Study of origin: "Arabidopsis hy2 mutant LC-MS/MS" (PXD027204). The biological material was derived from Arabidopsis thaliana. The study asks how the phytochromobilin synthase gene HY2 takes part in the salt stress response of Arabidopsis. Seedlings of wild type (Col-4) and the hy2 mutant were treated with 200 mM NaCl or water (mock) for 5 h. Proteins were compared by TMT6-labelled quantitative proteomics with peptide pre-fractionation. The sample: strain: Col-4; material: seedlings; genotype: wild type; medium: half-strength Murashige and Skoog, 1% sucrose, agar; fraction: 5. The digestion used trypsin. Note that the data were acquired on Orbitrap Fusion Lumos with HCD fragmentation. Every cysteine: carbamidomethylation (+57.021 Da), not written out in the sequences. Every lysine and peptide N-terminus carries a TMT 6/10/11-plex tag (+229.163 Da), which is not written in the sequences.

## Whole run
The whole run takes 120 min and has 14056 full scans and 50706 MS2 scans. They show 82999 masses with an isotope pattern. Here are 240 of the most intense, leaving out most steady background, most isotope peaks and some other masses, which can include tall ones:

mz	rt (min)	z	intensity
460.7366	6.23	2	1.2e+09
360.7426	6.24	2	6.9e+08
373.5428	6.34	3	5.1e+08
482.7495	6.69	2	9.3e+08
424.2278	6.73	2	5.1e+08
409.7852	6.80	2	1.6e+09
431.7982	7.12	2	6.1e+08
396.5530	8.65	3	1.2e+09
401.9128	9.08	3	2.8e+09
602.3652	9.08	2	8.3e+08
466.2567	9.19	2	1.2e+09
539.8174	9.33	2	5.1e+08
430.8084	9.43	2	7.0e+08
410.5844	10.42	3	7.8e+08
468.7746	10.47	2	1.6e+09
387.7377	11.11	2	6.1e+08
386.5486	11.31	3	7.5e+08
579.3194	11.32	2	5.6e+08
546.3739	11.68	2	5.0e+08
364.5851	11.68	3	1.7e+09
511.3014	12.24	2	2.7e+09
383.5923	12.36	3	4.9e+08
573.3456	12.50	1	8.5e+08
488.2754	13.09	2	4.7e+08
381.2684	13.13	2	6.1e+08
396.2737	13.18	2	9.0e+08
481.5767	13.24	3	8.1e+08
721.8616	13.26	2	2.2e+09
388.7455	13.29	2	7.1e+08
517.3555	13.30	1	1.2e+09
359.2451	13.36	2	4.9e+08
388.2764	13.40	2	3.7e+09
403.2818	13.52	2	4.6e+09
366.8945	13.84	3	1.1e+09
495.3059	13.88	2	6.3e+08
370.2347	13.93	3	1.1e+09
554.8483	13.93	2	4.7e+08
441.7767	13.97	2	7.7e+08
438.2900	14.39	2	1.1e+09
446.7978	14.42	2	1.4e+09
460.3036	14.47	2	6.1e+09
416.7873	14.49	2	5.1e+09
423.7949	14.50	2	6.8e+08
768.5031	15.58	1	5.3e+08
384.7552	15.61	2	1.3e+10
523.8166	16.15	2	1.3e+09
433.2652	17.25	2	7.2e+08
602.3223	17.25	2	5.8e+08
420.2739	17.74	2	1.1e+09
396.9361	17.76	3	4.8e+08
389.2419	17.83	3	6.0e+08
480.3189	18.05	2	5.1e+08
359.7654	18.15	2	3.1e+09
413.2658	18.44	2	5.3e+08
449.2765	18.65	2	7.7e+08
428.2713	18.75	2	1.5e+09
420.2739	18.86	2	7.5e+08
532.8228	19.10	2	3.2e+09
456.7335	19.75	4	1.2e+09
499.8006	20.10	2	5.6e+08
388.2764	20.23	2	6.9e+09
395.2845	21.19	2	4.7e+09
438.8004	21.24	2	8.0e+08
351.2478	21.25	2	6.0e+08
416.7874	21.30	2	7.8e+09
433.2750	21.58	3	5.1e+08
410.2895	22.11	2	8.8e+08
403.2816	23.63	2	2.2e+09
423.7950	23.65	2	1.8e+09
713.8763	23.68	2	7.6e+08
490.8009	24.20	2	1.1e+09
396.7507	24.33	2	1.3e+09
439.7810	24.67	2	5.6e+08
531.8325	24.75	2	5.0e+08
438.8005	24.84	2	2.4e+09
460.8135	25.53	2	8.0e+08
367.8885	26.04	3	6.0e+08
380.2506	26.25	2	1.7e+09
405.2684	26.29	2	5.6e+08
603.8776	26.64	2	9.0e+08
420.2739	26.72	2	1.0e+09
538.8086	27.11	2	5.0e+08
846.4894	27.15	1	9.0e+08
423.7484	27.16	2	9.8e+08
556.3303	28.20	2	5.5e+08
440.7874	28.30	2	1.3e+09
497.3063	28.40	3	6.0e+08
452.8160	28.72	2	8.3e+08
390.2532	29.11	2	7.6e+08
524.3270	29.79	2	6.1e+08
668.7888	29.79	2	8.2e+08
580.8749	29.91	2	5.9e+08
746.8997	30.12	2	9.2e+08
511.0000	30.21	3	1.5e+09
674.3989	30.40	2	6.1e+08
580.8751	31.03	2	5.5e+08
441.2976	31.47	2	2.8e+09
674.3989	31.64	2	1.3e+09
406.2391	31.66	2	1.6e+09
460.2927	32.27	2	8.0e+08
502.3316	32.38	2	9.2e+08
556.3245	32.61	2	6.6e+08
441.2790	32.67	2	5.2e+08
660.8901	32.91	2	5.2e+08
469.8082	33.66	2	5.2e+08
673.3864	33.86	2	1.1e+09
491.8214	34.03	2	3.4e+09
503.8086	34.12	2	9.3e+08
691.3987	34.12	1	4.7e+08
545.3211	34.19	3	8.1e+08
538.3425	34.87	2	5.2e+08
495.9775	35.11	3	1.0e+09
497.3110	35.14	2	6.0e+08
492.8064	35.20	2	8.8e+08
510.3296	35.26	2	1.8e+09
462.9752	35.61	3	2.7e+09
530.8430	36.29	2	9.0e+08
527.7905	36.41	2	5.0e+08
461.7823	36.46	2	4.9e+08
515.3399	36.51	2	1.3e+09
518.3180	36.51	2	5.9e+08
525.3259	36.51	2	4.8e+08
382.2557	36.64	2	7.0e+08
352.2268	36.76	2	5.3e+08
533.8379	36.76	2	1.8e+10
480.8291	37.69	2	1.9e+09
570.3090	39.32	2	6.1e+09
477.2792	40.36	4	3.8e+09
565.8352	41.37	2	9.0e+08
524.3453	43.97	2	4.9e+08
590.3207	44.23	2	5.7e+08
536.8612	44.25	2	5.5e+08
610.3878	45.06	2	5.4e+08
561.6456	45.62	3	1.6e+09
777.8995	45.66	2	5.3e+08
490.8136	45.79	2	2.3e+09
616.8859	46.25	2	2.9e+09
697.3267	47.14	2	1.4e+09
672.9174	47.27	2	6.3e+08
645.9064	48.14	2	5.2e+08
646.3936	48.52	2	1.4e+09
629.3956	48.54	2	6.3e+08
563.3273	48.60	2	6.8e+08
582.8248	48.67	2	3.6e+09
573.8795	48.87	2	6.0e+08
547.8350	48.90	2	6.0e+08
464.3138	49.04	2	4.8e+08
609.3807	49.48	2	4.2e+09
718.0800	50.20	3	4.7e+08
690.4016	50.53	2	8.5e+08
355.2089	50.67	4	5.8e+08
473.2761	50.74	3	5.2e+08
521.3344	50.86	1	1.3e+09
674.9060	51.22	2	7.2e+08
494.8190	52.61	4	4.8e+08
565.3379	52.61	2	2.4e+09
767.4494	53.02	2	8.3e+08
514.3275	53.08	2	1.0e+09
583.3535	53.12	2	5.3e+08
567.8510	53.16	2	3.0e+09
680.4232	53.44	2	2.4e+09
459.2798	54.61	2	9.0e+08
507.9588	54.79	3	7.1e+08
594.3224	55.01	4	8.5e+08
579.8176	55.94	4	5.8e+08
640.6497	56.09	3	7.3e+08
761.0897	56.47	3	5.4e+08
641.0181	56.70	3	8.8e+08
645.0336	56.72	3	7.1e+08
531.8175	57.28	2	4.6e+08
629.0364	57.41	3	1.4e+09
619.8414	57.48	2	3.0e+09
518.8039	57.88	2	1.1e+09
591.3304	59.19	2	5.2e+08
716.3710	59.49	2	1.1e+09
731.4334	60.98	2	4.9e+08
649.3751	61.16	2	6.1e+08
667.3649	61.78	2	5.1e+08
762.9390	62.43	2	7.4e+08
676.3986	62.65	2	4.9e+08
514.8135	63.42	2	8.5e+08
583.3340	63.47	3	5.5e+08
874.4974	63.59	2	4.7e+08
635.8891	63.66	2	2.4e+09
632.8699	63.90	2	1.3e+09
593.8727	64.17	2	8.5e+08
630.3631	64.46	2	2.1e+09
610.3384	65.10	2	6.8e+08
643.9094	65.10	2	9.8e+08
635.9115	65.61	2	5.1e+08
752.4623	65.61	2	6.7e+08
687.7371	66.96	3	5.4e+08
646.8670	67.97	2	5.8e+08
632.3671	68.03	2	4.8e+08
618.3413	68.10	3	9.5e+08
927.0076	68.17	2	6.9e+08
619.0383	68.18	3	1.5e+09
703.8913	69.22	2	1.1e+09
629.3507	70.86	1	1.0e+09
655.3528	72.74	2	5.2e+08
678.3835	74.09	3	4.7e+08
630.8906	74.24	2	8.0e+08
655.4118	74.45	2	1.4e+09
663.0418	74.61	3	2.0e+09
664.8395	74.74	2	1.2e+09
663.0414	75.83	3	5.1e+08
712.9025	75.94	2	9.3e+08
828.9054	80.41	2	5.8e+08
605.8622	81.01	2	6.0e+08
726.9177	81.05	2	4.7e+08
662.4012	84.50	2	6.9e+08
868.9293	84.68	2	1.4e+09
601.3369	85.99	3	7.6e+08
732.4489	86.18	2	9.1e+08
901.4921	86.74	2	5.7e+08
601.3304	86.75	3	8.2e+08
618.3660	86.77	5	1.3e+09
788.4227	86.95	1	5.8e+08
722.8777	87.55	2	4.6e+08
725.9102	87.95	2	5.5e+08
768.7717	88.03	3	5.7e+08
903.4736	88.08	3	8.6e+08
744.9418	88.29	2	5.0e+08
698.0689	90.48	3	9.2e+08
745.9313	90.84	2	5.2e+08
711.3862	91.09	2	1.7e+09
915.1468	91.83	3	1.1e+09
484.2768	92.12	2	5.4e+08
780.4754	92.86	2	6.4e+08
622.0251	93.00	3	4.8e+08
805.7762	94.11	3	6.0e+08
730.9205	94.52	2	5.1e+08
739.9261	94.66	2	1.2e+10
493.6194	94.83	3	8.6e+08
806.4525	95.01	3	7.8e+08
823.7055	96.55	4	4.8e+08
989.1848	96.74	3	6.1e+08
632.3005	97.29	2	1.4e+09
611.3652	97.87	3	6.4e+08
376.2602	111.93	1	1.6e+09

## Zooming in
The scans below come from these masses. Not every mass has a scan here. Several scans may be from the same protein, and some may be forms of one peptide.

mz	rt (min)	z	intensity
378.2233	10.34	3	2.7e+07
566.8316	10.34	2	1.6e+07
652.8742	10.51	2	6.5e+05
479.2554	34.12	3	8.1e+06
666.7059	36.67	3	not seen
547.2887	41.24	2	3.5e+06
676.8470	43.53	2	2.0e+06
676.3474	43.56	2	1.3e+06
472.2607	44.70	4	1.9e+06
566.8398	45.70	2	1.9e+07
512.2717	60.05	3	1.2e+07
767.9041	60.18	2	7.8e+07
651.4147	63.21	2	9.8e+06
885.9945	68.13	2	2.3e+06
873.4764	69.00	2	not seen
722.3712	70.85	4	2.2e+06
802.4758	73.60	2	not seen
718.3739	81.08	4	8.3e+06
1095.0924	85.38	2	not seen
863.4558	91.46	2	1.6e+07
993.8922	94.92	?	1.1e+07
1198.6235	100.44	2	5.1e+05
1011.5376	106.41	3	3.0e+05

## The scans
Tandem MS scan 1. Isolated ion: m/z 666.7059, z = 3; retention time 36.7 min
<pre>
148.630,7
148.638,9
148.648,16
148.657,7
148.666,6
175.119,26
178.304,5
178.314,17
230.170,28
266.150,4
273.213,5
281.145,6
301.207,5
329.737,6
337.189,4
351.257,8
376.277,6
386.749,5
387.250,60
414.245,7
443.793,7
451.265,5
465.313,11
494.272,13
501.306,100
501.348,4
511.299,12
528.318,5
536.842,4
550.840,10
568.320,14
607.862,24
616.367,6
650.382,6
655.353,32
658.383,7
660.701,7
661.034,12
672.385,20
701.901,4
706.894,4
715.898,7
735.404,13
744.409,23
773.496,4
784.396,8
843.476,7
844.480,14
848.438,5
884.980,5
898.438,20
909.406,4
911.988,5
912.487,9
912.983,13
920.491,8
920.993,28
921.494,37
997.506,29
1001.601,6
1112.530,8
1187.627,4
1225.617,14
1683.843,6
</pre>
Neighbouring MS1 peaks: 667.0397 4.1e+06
Fragment annotation:
175.119 y_1
230.170 cleaved tag
266.150 int PPA
273.213 a_1
301.207 b_1
329.737 b_2++
337.189 int PPAA
387.250 b_3++
414.245 y_4
443.793 b_4++
494.272 y_5-NH3
501.306 b_5++
511.299 y_5
550.840 b_6++
568.320 y_6
607.862 b_7++
655.353 y_7
660.701 p-H2O+++
661.034 p-NH3+++
672.385 b_8++
706.894 b_9-H2O++
715.898 b_9++
735.404 b_10-H2O++
744.409 b_10++
773.496 b_3
784.396 y_8
898.438 y_9
997.506 y_10
1001.601 b_5
1112.530 y_11
1225.617 y_12
First choice: AKDLDVNESGPPAAR 99%
Source protein: Probable aquaporin PIP2-4 (PIP2-4, Q9FF53)

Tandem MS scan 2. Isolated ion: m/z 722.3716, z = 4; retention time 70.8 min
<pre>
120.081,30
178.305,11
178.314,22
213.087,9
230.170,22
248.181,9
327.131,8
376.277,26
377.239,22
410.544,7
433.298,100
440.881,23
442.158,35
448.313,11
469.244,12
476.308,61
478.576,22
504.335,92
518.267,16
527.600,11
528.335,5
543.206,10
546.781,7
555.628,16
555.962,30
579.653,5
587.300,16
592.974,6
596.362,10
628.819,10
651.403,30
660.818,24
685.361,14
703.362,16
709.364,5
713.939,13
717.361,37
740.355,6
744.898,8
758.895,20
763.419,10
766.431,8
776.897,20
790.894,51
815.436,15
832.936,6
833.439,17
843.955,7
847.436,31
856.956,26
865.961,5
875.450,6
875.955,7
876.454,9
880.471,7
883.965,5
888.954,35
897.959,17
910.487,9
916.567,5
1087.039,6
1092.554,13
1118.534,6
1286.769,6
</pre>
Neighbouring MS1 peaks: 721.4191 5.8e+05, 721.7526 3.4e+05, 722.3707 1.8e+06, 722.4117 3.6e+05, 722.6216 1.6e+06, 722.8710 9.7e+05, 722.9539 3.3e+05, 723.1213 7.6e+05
Fragment annotation:
120.081 imm F
213.087 int PD
230.170 cleaved tag
327.131 int PDN
376.277 y_1
433.298 y_2
440.881 b_6+++
442.158 int PDND
478.576 b_7+++
504.335 y_3
527.600 b_8+++
546.781 y_8++
587.300 b_5++
651.403 y_4
660.818 b_6++
717.361 b_7++
766.431 y_5
790.894 b_8++
847.436 b_9++
880.471 y_6
888.954 b_10-H2O++
897.959 b_10++
1092.554 y_8
1118.534 b_14++
First choice: KECHCM(ox)LFLTPDNDFAGK 99%
Source protein: Ferredoxin-thioredoxin reductase catalytic chain, chloroplastic (FTRC, Q9SJ89)

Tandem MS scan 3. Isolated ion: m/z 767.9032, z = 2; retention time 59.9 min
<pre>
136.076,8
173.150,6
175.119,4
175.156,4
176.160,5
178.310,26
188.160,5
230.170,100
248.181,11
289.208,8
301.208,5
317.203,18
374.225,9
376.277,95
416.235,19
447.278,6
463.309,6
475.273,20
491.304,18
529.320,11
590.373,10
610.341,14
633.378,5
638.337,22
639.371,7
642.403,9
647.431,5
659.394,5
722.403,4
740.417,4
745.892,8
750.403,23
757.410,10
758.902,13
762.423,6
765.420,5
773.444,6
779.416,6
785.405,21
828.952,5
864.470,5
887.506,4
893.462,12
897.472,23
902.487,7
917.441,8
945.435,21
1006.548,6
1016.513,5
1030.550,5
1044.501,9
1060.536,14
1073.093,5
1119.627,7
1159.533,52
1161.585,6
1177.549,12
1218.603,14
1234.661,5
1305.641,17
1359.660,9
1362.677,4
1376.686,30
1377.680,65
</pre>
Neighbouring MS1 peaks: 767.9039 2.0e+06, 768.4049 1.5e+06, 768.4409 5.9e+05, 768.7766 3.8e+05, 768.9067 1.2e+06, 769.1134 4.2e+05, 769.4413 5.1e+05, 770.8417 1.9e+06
Fragment annotation:
136.076 imm Y
230.170 cleaved tag
289.208 a_1
317.203 b_1
374.225 b_2
376.277 y_1
447.278 a_3
475.273 b_3
491.304 y_2
590.373 y_3
610.341 a_4
638.337 b_4
750.403 y_4
757.410 a_5
758.902 p-H2O++
785.405 b_5
897.472 y_5
917.441 a_6
945.435 b_6
1016.513 a_7
1044.501 b_7
1060.536 y_6
1159.533 b_8
1161.585 y_7
1218.603 y_8
First choice: SGTYFCVDK 99%
Source protein: Ferredoxin-thioredoxin reductase catalytic chain, chloroplastic (FTRC, Q9SJ89)

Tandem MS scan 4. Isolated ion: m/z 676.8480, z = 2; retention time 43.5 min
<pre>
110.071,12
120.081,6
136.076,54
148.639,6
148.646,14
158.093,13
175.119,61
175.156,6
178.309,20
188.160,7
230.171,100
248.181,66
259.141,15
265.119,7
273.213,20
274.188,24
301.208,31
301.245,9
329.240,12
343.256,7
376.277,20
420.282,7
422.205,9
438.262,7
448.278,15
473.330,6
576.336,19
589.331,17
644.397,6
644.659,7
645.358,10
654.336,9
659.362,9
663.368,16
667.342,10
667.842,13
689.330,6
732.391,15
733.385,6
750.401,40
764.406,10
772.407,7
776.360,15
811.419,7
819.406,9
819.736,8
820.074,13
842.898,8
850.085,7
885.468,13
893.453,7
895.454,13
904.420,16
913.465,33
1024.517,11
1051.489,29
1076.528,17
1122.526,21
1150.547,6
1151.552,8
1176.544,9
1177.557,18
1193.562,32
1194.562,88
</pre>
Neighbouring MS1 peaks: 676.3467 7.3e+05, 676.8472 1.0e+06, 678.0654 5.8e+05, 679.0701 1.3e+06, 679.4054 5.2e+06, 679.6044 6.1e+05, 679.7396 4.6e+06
Fragment annotation:
120.081 imm F
136.076 imm Y
158.093 y_1-NH3
175.119 y_1
230.171 cleaved tag
259.141 y_2-NH3
265.119 int YT
273.213 a_1
301.208 b_1
420.282 a_2
422.205 y_3-NH3
448.278 b_2
576.336 b_3
645.358 b_4-H2O
663.368 b_4
667.342 p-H2O++
667.842 p-NH3++
689.330 y_5
732.391 b_5-H2O
750.401 b_5
776.360 y_6
885.468 a_6
895.454 b_6-H2O
904.420 y_7
913.465 b_6
1051.489 y_8
1076.528 b_7
First choice: AFQSSYYTR via the M+1 peak 99%
Source protein: Probable aquaporin PIP2-4 (PIP2-4, Q9FF53) (or a close relative)

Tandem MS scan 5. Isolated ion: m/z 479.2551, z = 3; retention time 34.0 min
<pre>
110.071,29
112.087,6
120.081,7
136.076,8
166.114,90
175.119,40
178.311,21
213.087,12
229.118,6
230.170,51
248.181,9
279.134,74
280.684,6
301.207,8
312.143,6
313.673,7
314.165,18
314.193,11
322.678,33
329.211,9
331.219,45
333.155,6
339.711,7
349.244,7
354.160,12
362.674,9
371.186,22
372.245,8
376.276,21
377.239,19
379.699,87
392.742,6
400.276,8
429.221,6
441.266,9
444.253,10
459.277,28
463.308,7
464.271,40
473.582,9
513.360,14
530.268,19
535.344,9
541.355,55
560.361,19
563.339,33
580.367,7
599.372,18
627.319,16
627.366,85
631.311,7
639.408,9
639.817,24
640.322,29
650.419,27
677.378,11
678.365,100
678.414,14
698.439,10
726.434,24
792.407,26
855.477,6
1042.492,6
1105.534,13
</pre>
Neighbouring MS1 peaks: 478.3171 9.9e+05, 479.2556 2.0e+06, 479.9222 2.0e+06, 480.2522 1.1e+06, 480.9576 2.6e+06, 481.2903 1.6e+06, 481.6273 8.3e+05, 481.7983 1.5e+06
Fragment annotation:
112.087 imm R-NH3
120.081 imm F
166.114 y_2++
175.119 y_1
230.170 cleaved tag
313.673 y_5-H2O++
314.165 y_5-NH3++
314.193 y_2-NH3
322.678 y_5++
331.219 y_2
349.244 a_1
371.186 y_6-NH3++
377.239 b_1
379.699 y_6++
429.221 y_3-NH3
464.271 b_2
473.582 p-NH3+++
530.268 y_9++
535.344 a_3
563.339 b_3
627.319 y_5-NH3
678.365 b_4
792.407 b_5
1042.492 y_9-NH3
1105.534 b_8
First choice: FSVDNPTDRR 99%
Source protein: Dolichyl-diphosphooligosaccharide--protein glycosyltransferase 48 kDa subunit (OST48, Q944K2)

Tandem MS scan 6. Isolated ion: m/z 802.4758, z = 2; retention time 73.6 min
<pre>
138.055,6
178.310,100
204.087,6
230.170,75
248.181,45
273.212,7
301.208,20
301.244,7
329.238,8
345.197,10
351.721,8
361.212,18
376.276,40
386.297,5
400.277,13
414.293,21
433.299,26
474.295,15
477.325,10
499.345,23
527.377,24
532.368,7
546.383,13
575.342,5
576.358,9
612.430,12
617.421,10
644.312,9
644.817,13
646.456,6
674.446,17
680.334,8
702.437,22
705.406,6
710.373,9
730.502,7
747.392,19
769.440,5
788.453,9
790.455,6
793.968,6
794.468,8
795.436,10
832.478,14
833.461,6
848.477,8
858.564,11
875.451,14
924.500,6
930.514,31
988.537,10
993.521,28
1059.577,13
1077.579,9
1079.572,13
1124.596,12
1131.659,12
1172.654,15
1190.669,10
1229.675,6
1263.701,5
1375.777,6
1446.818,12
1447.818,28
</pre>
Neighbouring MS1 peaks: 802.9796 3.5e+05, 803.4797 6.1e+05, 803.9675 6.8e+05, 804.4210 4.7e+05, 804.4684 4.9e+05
Fragment annotation:
230.170 cleaved tag
273.212 a_1
301.208 b_1
376.276 y_1
386.297 a_2
414.293 b_2
527.377 b_3
576.358 y_3
646.456 a_4
674.446 b_4
705.406 y_4
793.968 p-NH3++
794.468 p-NH3++ 13C
833.461 y_5
930.514 y_6
1059.577 y_7-H2O
1077.579 y_7
1172.654 y_8-H2O
1190.669 y_8
First choice: AILFPQEAEK 95%
Source protein: Uncharacterized calcium-binding protein At1g02270 (At1g02270, O81916)

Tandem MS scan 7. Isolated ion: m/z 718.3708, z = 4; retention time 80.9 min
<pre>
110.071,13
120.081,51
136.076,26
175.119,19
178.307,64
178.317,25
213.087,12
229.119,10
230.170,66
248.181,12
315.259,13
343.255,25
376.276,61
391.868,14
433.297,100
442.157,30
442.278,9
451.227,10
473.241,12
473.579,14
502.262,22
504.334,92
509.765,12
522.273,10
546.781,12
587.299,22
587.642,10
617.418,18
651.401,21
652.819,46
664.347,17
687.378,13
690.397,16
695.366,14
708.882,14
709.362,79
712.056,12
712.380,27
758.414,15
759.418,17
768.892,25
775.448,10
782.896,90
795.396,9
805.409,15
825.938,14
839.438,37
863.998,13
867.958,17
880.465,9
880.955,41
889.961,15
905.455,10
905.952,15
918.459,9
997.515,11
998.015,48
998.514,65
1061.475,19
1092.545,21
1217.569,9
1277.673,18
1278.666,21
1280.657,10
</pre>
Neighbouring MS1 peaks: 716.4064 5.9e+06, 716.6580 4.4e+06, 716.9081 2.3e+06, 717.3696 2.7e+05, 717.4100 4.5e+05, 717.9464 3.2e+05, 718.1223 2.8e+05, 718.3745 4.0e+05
Compared with scan 2, this peptide measures about 16.00 Da lighter. Shared peaks include that scan's b_5++, y_1, y_2, y_3, y_4, y_6, y_8 and y_8++. Moved by the same mass, divided by the ion's charge: that scan's b_6++ to 652.819, b_7++ to 709.362, b_7+++ to 473.241, b_8++ to 782.896, b_9++ to 839.438.
Fragment annotation:
110.071 imm H
120.081 imm F
213.087 int PD
230.170 cleaved tag
376.276 y_1
391.868 b_5+++
433.297 y_2
442.157 int PDND
473.241 b_7+++
473.579 b_7+++ 13C
504.334 y_3
546.781 y_8++
587.299 b_5++
651.401 y_4
652.819 b_6++
709.362 b_7++
782.896 b_8++
839.438 b_9++
880.465 y_6
880.955 b_10-H2O++
889.961 b_10++
1092.545 y_8
First choice: KECHCMLFLTPDNDFAGK 99%
Source protein: Ferredoxin-thioredoxin reductase catalytic chain, chloroplastic (FTRC, Q9SJ89)

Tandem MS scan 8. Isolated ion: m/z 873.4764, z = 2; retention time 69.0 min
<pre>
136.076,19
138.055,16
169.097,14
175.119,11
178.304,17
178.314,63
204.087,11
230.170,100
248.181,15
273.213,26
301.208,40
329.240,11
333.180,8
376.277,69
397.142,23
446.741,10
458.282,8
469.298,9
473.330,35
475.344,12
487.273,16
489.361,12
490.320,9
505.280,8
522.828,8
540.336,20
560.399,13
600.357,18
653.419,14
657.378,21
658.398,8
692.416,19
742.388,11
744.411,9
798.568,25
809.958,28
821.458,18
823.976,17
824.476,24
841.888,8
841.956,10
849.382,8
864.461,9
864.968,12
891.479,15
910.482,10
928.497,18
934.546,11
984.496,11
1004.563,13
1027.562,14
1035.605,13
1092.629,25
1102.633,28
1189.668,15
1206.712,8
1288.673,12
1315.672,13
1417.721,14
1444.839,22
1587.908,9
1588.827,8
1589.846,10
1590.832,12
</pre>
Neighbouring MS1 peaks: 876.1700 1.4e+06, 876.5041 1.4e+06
Fragment annotation:
175.119 y_1
230.170 cleaved tag
329.240 b_1
458.282 b_2
742.388 y_6
744.411 b_5
864.968 p-NH3++
891.479 b_6
1004.563 b_7
1288.673 y_11
1417.721 y_12
First choice: VETANFLPEQVNR 80%; something unlisted 20%
Source protein: Basic leucine zipper 25 (BZIP25, Q9M1G6), if the peptide is right
Probable co-eluting peptide: APAALGPYSQAIK, 2+, precursor 873.02. Ions: y_1 376.277, b_3 469.298, y_2 489.361, b_4 540.336, y_3 560.399, b_5 653.419, y_7 1035.605, y_8 1092.629, y_12 1444.839

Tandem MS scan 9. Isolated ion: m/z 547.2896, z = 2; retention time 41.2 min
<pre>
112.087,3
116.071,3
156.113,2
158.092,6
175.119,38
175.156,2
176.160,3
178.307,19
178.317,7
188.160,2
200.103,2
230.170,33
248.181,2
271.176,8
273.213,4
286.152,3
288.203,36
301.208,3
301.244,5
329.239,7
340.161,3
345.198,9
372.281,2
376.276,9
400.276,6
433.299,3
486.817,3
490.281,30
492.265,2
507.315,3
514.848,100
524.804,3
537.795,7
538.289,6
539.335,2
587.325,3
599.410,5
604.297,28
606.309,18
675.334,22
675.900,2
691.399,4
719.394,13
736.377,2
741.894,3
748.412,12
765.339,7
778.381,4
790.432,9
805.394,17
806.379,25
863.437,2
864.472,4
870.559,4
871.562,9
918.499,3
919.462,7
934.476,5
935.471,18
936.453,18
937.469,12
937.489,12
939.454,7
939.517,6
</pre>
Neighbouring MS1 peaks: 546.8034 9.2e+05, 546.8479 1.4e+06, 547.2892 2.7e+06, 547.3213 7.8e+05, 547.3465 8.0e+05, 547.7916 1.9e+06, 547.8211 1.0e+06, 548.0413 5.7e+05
Fragment annotation:
112.087 imm R-NH3
158.092 y_1-NH3
175.119 y_1
230.170 cleaved tag
271.176 y_2-NH3
288.203 y_2
301.244 a_1
329.239 b_1
490.281 y_4
538.289 p-H2O++
604.297 b_3
675.334 b_4
765.339 y_6
778.381 a_5
806.379 b_5
919.462 b_6
First choice: VCDAMLR 95%
Source protein: Folate synthesis bifunctional protein, mitochondrial (MitHPPK/DHPS, Q9SZV3)
Probable co-eluting peptide: DFNIAQR, 2+, precursor 546.80. Ions: b_2 492.265, b_3 606.309, b_4 719.394, y_6 748.412, b_5 790.432

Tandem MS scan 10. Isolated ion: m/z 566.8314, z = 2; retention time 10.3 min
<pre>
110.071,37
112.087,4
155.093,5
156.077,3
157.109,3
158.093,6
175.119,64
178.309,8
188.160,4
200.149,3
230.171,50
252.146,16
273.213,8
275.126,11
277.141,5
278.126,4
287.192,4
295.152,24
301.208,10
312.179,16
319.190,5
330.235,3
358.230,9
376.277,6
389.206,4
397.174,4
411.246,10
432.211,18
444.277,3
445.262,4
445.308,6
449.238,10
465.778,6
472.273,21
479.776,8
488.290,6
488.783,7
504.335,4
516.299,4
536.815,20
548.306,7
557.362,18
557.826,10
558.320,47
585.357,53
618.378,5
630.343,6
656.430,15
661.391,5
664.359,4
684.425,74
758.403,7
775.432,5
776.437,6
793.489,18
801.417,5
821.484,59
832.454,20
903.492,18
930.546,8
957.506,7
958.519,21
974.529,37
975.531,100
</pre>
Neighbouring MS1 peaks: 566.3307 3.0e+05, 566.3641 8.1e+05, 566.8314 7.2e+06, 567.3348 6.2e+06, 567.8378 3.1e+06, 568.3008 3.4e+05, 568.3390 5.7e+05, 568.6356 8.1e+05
Fragment annotation:
110.071 imm H
112.087 imm R-NH3
157.109 y_1-H2O
158.093 y_1-NH3
175.119 y_1
230.171 cleaved tag
273.213 a_1
275.126 int HH
295.152 y_2-NH3
301.208 b_1
312.179 y_2
330.235 a_2
358.230 b_2
411.246 b_6++
432.211 y_3-NH3
444.277 a_3
449.238 y_3
472.273 b_3
479.776 b_7++
548.306 y_4
557.362 a_4
557.826 p-H2O++
558.320 p-NH3++
585.357 b_4
656.430 a_5
661.391 y_5
684.425 b_5
758.403 y_6-NH3
775.432 y_6
793.489 a_6
821.484 b_6
832.454 y_7
First choice: AGNLVHHR 99%
Source protein: Dolichyl-diphosphooligosaccharide--protein glycosyltransferase 48 kDa subunit (OST48, Q944K2)

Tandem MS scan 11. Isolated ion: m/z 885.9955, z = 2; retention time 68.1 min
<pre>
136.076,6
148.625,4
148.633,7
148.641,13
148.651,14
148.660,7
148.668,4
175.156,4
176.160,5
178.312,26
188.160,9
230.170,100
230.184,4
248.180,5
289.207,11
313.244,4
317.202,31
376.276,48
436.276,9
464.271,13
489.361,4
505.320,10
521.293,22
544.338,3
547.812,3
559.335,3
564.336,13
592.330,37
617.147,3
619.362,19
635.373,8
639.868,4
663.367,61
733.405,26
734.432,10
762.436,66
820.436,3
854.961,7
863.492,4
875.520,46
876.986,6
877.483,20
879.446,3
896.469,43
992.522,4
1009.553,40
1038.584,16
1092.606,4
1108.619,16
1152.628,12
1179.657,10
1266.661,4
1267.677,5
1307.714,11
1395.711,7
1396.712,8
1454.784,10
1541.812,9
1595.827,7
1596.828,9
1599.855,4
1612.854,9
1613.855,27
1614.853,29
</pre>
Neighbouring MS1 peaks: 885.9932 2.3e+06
Fragment annotation:
136.076 imm Y
230.170 cleaved tag
289.207 a_1
317.202 b_1
376.276 y_1
436.276 a_2
464.271 b_2
505.320 y_2
521.293 b_3
564.336 a_4
592.330 b_4
619.362 y_3
635.373 a_5
663.367 b_5
733.405 y_4
762.436 b_6
875.520 b_7
876.986 p-H2O++
877.483 p-NH3++
879.446 y_5-NH3
896.469 y_5
992.522 y_6-NH3
1009.553 y_6
1038.584 b_8
1108.619 y_7
1152.628 b_9
1179.657 y_8
1266.661 b_10
1307.714 y_10
1395.711 b_11
1396.712 b_11 13C
1454.784 y_11
First choice: SFGAAVIYNNEK 99%
Source protein: Probable aquaporin PIP2-4 (PIP2-4, Q9FF53) (or a close relative)

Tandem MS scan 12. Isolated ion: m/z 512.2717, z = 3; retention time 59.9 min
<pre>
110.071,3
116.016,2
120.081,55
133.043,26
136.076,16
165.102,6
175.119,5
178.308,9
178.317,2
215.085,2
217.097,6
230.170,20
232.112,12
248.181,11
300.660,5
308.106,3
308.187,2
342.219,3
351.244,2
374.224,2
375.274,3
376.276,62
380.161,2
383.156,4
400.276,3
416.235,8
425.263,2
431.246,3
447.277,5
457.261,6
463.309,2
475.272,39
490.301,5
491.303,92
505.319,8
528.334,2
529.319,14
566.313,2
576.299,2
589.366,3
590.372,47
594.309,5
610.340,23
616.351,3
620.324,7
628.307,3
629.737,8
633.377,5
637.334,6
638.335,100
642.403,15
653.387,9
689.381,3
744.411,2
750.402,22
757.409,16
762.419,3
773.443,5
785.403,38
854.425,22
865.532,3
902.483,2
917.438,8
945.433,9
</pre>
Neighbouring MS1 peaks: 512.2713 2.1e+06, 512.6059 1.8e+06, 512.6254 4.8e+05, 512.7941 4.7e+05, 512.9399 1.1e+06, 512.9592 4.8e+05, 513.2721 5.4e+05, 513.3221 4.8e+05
Same neutral mass as scan 3, at another charge and at about the same time. The peaks in common include scan 3's b_3, b_4, b_5, b_6, y_1, y_2, y_3 and y_4.
Fragment annotation:
120.081 imm F
133.043 imm C(cam)
136.076 imm Y
230.170 cleaved tag
308.106 int FC
374.224 b_2
376.276 y_1
447.277 a_3
457.261 b_3-H2O
475.272 b_3
491.303 y_2
590.372 y_3
610.340 a_4
620.324 b_4-H2O
638.335 b_4
750.402 y_4
757.409 a_5
785.403 b_5
917.438 a_6
945.433 b_6
First choice: SGTYFCVDK 99%
Source protein: Ferredoxin-thioredoxin reductase catalytic chain, chloroplastic (FTRC, Q9SJ89)

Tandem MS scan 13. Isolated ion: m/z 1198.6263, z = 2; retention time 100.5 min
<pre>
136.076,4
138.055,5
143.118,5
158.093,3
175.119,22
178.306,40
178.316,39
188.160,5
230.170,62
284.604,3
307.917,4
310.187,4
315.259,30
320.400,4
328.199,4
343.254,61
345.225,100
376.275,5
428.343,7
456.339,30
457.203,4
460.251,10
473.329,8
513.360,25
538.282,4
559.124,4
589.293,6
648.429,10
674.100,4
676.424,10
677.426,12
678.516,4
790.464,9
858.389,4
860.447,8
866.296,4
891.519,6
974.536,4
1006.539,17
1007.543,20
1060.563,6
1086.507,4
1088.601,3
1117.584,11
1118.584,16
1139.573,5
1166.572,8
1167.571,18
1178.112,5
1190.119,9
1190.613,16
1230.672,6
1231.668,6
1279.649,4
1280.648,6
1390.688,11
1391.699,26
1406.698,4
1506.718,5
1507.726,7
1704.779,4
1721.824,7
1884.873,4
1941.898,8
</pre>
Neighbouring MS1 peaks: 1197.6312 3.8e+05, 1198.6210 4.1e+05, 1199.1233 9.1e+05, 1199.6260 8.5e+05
Fragment annotation:
136.076 imm Y
158.093 y_1-NH3
175.119 y_1
230.170 cleaved tag
315.259 a_1
328.199 y_3-NH3
343.254 b_1
345.225 y_3
428.343 a_2
456.339 b_2
460.251 y_4
513.360 b_3
589.293 y_5
648.429 a_4
676.424 b_4
790.464 b_5
860.447 y_8
891.519 b_6
1006.539 b_7
1007.543 b_7 13C
1060.563 y_10
1117.584 y_11
1166.572 b_8
1230.672 y_12
1231.668 y_12 13C
1279.649 b_9
1280.648 b_9 13C
1390.688 y_13
First choice: LLGYNTDCIGSISAIEDGLR 99%
Source protein: Bifunctional 3-dehydroquinate dehydratase/shikimate dehydrogenase, chloroplastic (EMB3004, Q9SQT8)

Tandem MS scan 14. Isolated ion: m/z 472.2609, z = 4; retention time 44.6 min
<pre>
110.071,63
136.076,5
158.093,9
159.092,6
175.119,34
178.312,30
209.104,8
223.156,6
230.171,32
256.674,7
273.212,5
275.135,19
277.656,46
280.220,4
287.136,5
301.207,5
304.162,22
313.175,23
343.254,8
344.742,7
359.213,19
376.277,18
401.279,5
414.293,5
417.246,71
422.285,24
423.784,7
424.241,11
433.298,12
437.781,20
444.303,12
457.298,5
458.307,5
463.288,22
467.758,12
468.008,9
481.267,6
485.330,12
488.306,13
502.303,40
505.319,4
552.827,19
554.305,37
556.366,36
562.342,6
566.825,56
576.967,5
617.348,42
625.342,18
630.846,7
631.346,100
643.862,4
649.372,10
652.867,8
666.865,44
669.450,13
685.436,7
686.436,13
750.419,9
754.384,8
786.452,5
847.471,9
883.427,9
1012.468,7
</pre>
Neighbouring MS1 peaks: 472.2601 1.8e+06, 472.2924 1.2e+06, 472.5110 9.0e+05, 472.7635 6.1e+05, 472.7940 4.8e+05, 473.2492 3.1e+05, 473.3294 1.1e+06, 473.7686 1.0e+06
Fragment annotation:
110.071 imm H
158.093 y_1-NH3
159.092 imm W
175.119 y_1
209.104 int AH
230.171 cleaved tag
277.656 y_4++
287.136 y_2-NH3
304.162 y_2
313.175 y_5++
344.742 b_2++
417.246 y_3
437.781 b_3++
467.758 p-H2O++++
468.008 p-NH3++++
502.303 b_4++
554.305 y_4
566.825 b_5++
625.342 y_5
631.346 b_6++
666.865 b_7++
754.384 y_6
883.427 y_7
1012.468 y_8
First choice: KTWEEEAHIER 99%
Source protein: Protein phosphatase 2C and cyclic nucleotide-binding/kinase domain-containing protein (At2g20050/At2g20040, Q9SL76)

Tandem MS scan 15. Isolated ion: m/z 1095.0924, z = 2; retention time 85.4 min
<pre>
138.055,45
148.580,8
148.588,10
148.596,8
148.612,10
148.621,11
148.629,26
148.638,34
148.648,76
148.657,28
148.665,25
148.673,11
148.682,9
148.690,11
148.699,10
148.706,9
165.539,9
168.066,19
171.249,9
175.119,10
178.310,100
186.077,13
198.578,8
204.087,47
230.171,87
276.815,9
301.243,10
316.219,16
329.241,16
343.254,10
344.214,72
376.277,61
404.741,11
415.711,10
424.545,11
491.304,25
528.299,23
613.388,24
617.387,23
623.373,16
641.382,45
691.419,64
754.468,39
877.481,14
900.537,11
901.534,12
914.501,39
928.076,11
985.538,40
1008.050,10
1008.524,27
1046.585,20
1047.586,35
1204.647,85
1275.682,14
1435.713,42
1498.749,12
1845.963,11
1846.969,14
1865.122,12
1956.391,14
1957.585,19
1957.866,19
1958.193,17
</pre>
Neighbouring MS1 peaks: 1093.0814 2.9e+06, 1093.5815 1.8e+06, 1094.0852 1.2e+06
Fragment annotation:
230.171 cleaved tag
316.219 a_1
344.214 b_1
376.277 y_1
491.304 y_2
528.299 b_3
613.388 a_4
623.373 b_4-H2O
641.382 b_4
691.419 y_4
754.468 b_5
877.481 y_6
914.501 b_6
985.538 b_7
1008.524 y_7
1204.647 y_9
1275.682 y_10
1435.713 y_11
1498.749 b_12
1845.963 y_15
1846.969 y_15 13C
First choice: NPSLICAPVMADSIDK 99%
Source protein: Bifunctional 3-dehydroquinate dehydratase/shikimate dehydrogenase, chloroplastic (EMB3004, Q9SQT8)

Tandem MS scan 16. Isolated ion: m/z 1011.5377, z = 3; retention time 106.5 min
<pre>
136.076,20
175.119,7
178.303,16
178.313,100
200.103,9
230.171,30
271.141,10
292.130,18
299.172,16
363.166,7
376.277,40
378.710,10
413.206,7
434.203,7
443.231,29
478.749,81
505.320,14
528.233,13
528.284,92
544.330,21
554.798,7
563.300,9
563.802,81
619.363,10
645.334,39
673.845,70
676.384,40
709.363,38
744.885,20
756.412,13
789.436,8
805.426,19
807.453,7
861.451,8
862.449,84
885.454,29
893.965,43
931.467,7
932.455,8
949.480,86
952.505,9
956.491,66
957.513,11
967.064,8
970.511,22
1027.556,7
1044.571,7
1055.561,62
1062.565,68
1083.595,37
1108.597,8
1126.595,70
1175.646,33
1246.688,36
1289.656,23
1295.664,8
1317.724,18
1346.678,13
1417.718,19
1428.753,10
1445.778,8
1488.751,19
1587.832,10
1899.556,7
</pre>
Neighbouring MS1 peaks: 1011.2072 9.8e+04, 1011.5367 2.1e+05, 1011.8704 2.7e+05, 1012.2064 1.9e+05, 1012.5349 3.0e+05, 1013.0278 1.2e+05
Fragment annotation:
136.076 imm Y
200.103 int QA
230.171 cleaved tag
271.141 int QAA
292.130 int AYG
299.172 int AVQ
363.166 int AYGA
376.277 y_1
505.320 y_2
544.330 b_3
619.363 y_3
676.384 y_4
756.412 b_5
805.426 y_5
862.449 y_6
885.454 b_6
931.467 y_7-H2O
932.455 y_7-NH3
949.480 y_7
956.491 b_7
1055.561 b_8
1062.565 y_8
1126.595 b_9
1175.646 y_9
1246.688 y_10
1289.656 b_10
1317.724 y_11
1346.678 b_11
1417.718 b_12
1428.753 y_12-NH3
1445.778 y_12
1488.751 b_13
1587.832 b_14
First choice: SINPDEAVAYGAAVQAAILSGEGNEK 99%
Source protein: Heat shock 70 kDa protein 3 (HSP70-3, O65719) (or a close relative)

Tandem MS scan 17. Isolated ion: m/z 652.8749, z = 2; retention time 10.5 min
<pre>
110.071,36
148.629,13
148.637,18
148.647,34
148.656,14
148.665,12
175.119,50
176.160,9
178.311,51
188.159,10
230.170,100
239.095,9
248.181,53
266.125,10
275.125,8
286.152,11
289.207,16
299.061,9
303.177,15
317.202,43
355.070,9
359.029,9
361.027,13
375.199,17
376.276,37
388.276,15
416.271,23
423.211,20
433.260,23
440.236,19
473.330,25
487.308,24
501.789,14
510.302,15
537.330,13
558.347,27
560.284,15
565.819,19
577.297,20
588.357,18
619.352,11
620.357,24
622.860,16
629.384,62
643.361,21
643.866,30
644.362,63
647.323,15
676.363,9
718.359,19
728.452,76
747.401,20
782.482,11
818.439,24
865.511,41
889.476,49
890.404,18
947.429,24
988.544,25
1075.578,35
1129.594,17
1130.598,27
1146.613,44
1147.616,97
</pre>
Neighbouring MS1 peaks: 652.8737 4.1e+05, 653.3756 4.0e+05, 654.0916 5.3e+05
Fragment annotation:
110.071 imm H
175.119 y_1
230.170 cleaved tag
266.125 int HQ
275.125 int HH
286.152 y_2-NH3
289.207 a_1
303.177 y_2
317.202 b_1
388.276 a_2
416.271 b_2
423.211 y_3-NH3
433.260 b_7++
440.236 y_3
487.308 b_3
501.789 b_8++
558.347 b_4
565.819 b_9++
577.297 y_4
629.384 b_5
643.866 p-H2O++
644.362 p-NH3++
676.363 y_5
728.452 b_6
747.401 y_6
818.439 y_7
865.511 b_7
889.476 y_8
988.544 y_9
First choice: SVAAAVHHQR 99%
Source protein: Kinesin-like protein KIN-13B (KIN13B, Q940Y8)

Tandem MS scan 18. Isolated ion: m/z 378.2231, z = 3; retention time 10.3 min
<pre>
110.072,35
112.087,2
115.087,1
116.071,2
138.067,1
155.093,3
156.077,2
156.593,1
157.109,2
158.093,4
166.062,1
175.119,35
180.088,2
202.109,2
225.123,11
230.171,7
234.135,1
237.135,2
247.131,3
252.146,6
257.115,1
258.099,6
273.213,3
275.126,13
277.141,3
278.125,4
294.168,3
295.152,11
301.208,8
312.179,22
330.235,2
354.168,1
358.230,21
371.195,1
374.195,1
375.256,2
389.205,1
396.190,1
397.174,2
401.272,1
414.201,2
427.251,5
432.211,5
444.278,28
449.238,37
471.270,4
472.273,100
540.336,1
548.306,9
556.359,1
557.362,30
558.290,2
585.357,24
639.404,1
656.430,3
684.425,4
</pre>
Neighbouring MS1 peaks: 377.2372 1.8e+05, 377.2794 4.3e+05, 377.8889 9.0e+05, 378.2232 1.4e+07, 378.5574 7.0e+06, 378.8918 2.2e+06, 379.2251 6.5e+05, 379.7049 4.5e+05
The same neutral mass as scan 10, in a different charge state and at about the same time. Recurring here: that scan's b_2, b_3, b_4, b_5, y_1, y_2, y_3 and y_4.
Fragment annotation:
110.072 imm H
112.087 imm R-NH3
156.593 y_2++
157.109 y_1-H2O
158.093 y_1-NH3
175.119 y_1
225.123 y_3++
230.171 cleaved tag
237.135 int VH
247.131 int HH-CO
273.213 a_1
275.126 int HH
294.168 y_2-H2O
295.152 y_2-NH3
301.208 b_1
312.179 y_2
330.235 a_2
358.230 b_2
374.195 int VHH
432.211 y_3-NH3
444.278 a_3
449.238 y_3
472.273 b_3
548.306 y_4
557.362 a_4
585.357 b_4
656.430 a_5
684.425 b_5
First choice: AGNLVHHR 99%
Source protein: Dolichyl-diphosphooligosaccharide--protein glycosyltransferase 48 kDa subunit (OST48, Q944K2)

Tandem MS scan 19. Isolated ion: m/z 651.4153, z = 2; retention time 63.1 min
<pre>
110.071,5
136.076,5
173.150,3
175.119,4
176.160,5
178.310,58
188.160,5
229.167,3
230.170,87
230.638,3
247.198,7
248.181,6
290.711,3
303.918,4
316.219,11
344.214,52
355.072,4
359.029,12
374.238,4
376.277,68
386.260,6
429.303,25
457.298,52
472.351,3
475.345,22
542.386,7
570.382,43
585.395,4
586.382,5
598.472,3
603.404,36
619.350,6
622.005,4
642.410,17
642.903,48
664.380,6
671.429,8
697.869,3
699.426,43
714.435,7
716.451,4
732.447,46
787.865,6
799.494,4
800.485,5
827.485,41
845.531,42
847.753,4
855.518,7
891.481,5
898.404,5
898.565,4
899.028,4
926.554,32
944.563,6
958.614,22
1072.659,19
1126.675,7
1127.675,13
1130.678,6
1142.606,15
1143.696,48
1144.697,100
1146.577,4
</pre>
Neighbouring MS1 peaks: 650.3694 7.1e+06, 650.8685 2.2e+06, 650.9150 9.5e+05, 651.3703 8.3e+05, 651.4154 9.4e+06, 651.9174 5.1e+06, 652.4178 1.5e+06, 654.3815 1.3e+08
Fragment annotation:
230.170 cleaved tag
316.219 a_1
344.214 b_1
376.277 y_1
429.303 a_2
457.298 b_2
475.345 y_2
542.386 a_3
570.382 b_3
585.395 y_3-H2O
586.382 y_3-NH3
603.404 y_3
642.410 p-H2O++
642.903 p-NH3++
671.429 a_4
699.426 b_4
714.435 y_4-H2O
732.447 y_4
799.494 a_5
827.485 b_5
845.531 y_5
926.554 b_6
958.614 y_6
First choice: NLLEQVK 99%
Source protein: Tyrosine--tRNA ligase 2, cytoplasmic (At1g28350, F4HWL4)

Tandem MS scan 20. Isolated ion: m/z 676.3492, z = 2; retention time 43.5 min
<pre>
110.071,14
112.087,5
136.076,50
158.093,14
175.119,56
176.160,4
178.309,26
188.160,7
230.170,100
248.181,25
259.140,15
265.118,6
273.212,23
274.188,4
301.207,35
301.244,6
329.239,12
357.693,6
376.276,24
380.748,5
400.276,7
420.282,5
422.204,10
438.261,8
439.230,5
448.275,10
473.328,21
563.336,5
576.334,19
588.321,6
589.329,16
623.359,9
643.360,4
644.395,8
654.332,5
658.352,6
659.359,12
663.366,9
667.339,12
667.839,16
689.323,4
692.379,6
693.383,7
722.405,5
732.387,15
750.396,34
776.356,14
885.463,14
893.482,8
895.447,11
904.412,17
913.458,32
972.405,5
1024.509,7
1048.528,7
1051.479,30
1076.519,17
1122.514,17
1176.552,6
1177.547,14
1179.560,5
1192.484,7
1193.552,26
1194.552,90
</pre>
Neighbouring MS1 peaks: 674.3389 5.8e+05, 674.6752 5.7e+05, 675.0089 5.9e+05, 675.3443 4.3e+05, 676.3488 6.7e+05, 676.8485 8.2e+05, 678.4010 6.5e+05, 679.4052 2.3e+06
Fragment annotation:
112.087 imm R-NH3
136.076 imm Y
158.093 y_1-NH3
175.119 y_1
230.170 cleaved tag
259.140 y_2-NH3
265.118 int YT
273.212 a_1
301.207 b_1
420.282 a_2
422.204 y_3-NH3
439.230 y_3
448.275 b_2
576.334 b_3
663.366 b_4
667.339 p-H2O++
667.839 p-NH3++
689.323 y_5
722.405 a_5
732.387 b_5-H2O
750.396 b_5
776.356 y_6
885.463 a_6
895.447 b_6-H2O
904.412 y_7
913.458 b_6
1048.528 a_7
1051.479 y_8
1076.519 b_7
First choice: AFQSSYYTR 99%
Source protein: Probable aquaporin PIP2-4 (PIP2-4, Q9FF53) (or a close relative)

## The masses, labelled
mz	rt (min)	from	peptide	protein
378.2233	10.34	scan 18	AGNLVHHR	OST48
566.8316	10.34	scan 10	AGNLVHHR	OST48
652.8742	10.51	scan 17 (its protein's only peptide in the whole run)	SVAAAVHHQR	KIN13B (rests on one peptide)
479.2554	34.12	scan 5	FSVDNPTDRR	OST48
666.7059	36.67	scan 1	AKDLDVNESGPPAAR	PIP2-4
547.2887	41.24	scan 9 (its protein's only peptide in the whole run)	VCDAMLR	MitHPPK/DHPS (rests on one peptide)
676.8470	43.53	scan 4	AFQSSYYTR via the M+1 peak	PIP2-4 (or a close relative)
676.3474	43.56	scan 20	AFQSSYYTR	PIP2-4 (or a close relative)
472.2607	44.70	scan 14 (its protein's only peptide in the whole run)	KTWEEEAHIER	At2g20050/At2g20040 (rests on one peptide)
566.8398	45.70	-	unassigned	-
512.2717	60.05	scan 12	SGTYFCVDK	FTRC
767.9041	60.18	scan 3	SGTYFCVDK	FTRC
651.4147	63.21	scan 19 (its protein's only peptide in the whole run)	NLLEQVK	At1g28350 (rests on one peptide)
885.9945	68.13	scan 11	SFGAAVIYNNEK	PIP2-4 (or a close relative)
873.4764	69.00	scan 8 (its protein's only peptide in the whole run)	VETANFLPEQVNR (uncertain)	BZIP25, if the peptide is right (rests on one peptide)
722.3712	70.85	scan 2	KECHCM(ox)LFLTPDNDFAGK	FTRC
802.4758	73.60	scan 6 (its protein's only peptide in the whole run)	AILFPQEAEK	At1g02270 (rests on one peptide)
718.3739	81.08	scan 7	KECHCMLFLTPDNDFAGK	FTRC
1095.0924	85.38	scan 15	NPSLICAPVMADSIDK	EMB3004
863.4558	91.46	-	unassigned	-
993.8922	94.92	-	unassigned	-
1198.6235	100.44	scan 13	LLGYNTDCIGSISAIEDGLR	EMB3004
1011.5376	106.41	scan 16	SINPDEAVAYGAAVQAAILSGEGNEK	HSP70-3 (or a close relative)

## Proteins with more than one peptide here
- Scans 1, 4, 11 and 20: 3 peptides of Probable aquaporin PIP2-4 (PIP2-4, Q9FF53). These scans cover residues 2-16, 145-153 and 232-243 of its 291 residues. 2 of the peptides could also come from a close relative.
- Scans 2, 3, 7 and 12: 2 peptides of Ferredoxin-thioredoxin reductase catalytic chain, chloroplastic (FTRC, Q9SJ89). These scans cover residues 55-63 and 113-130 of its 146 residues.
- Scans 5, 10 and 18: 2 peptides of Dolichyl-diphosphooligosaccharide--protein glycosyltransferase 48 kDa subunit (OST48, Q944K2). These scans cover residues 23-32 and 294-301 of its 437 residues.
- Scans 13 and 15: 2 peptides of Bifunctional 3-dehydroquinate dehydratase/shikimate dehydrogenase, chloroplastic (EMB3004, Q9SQT8). These scans cover residues 92-107 and 417-436 of its 603 residues.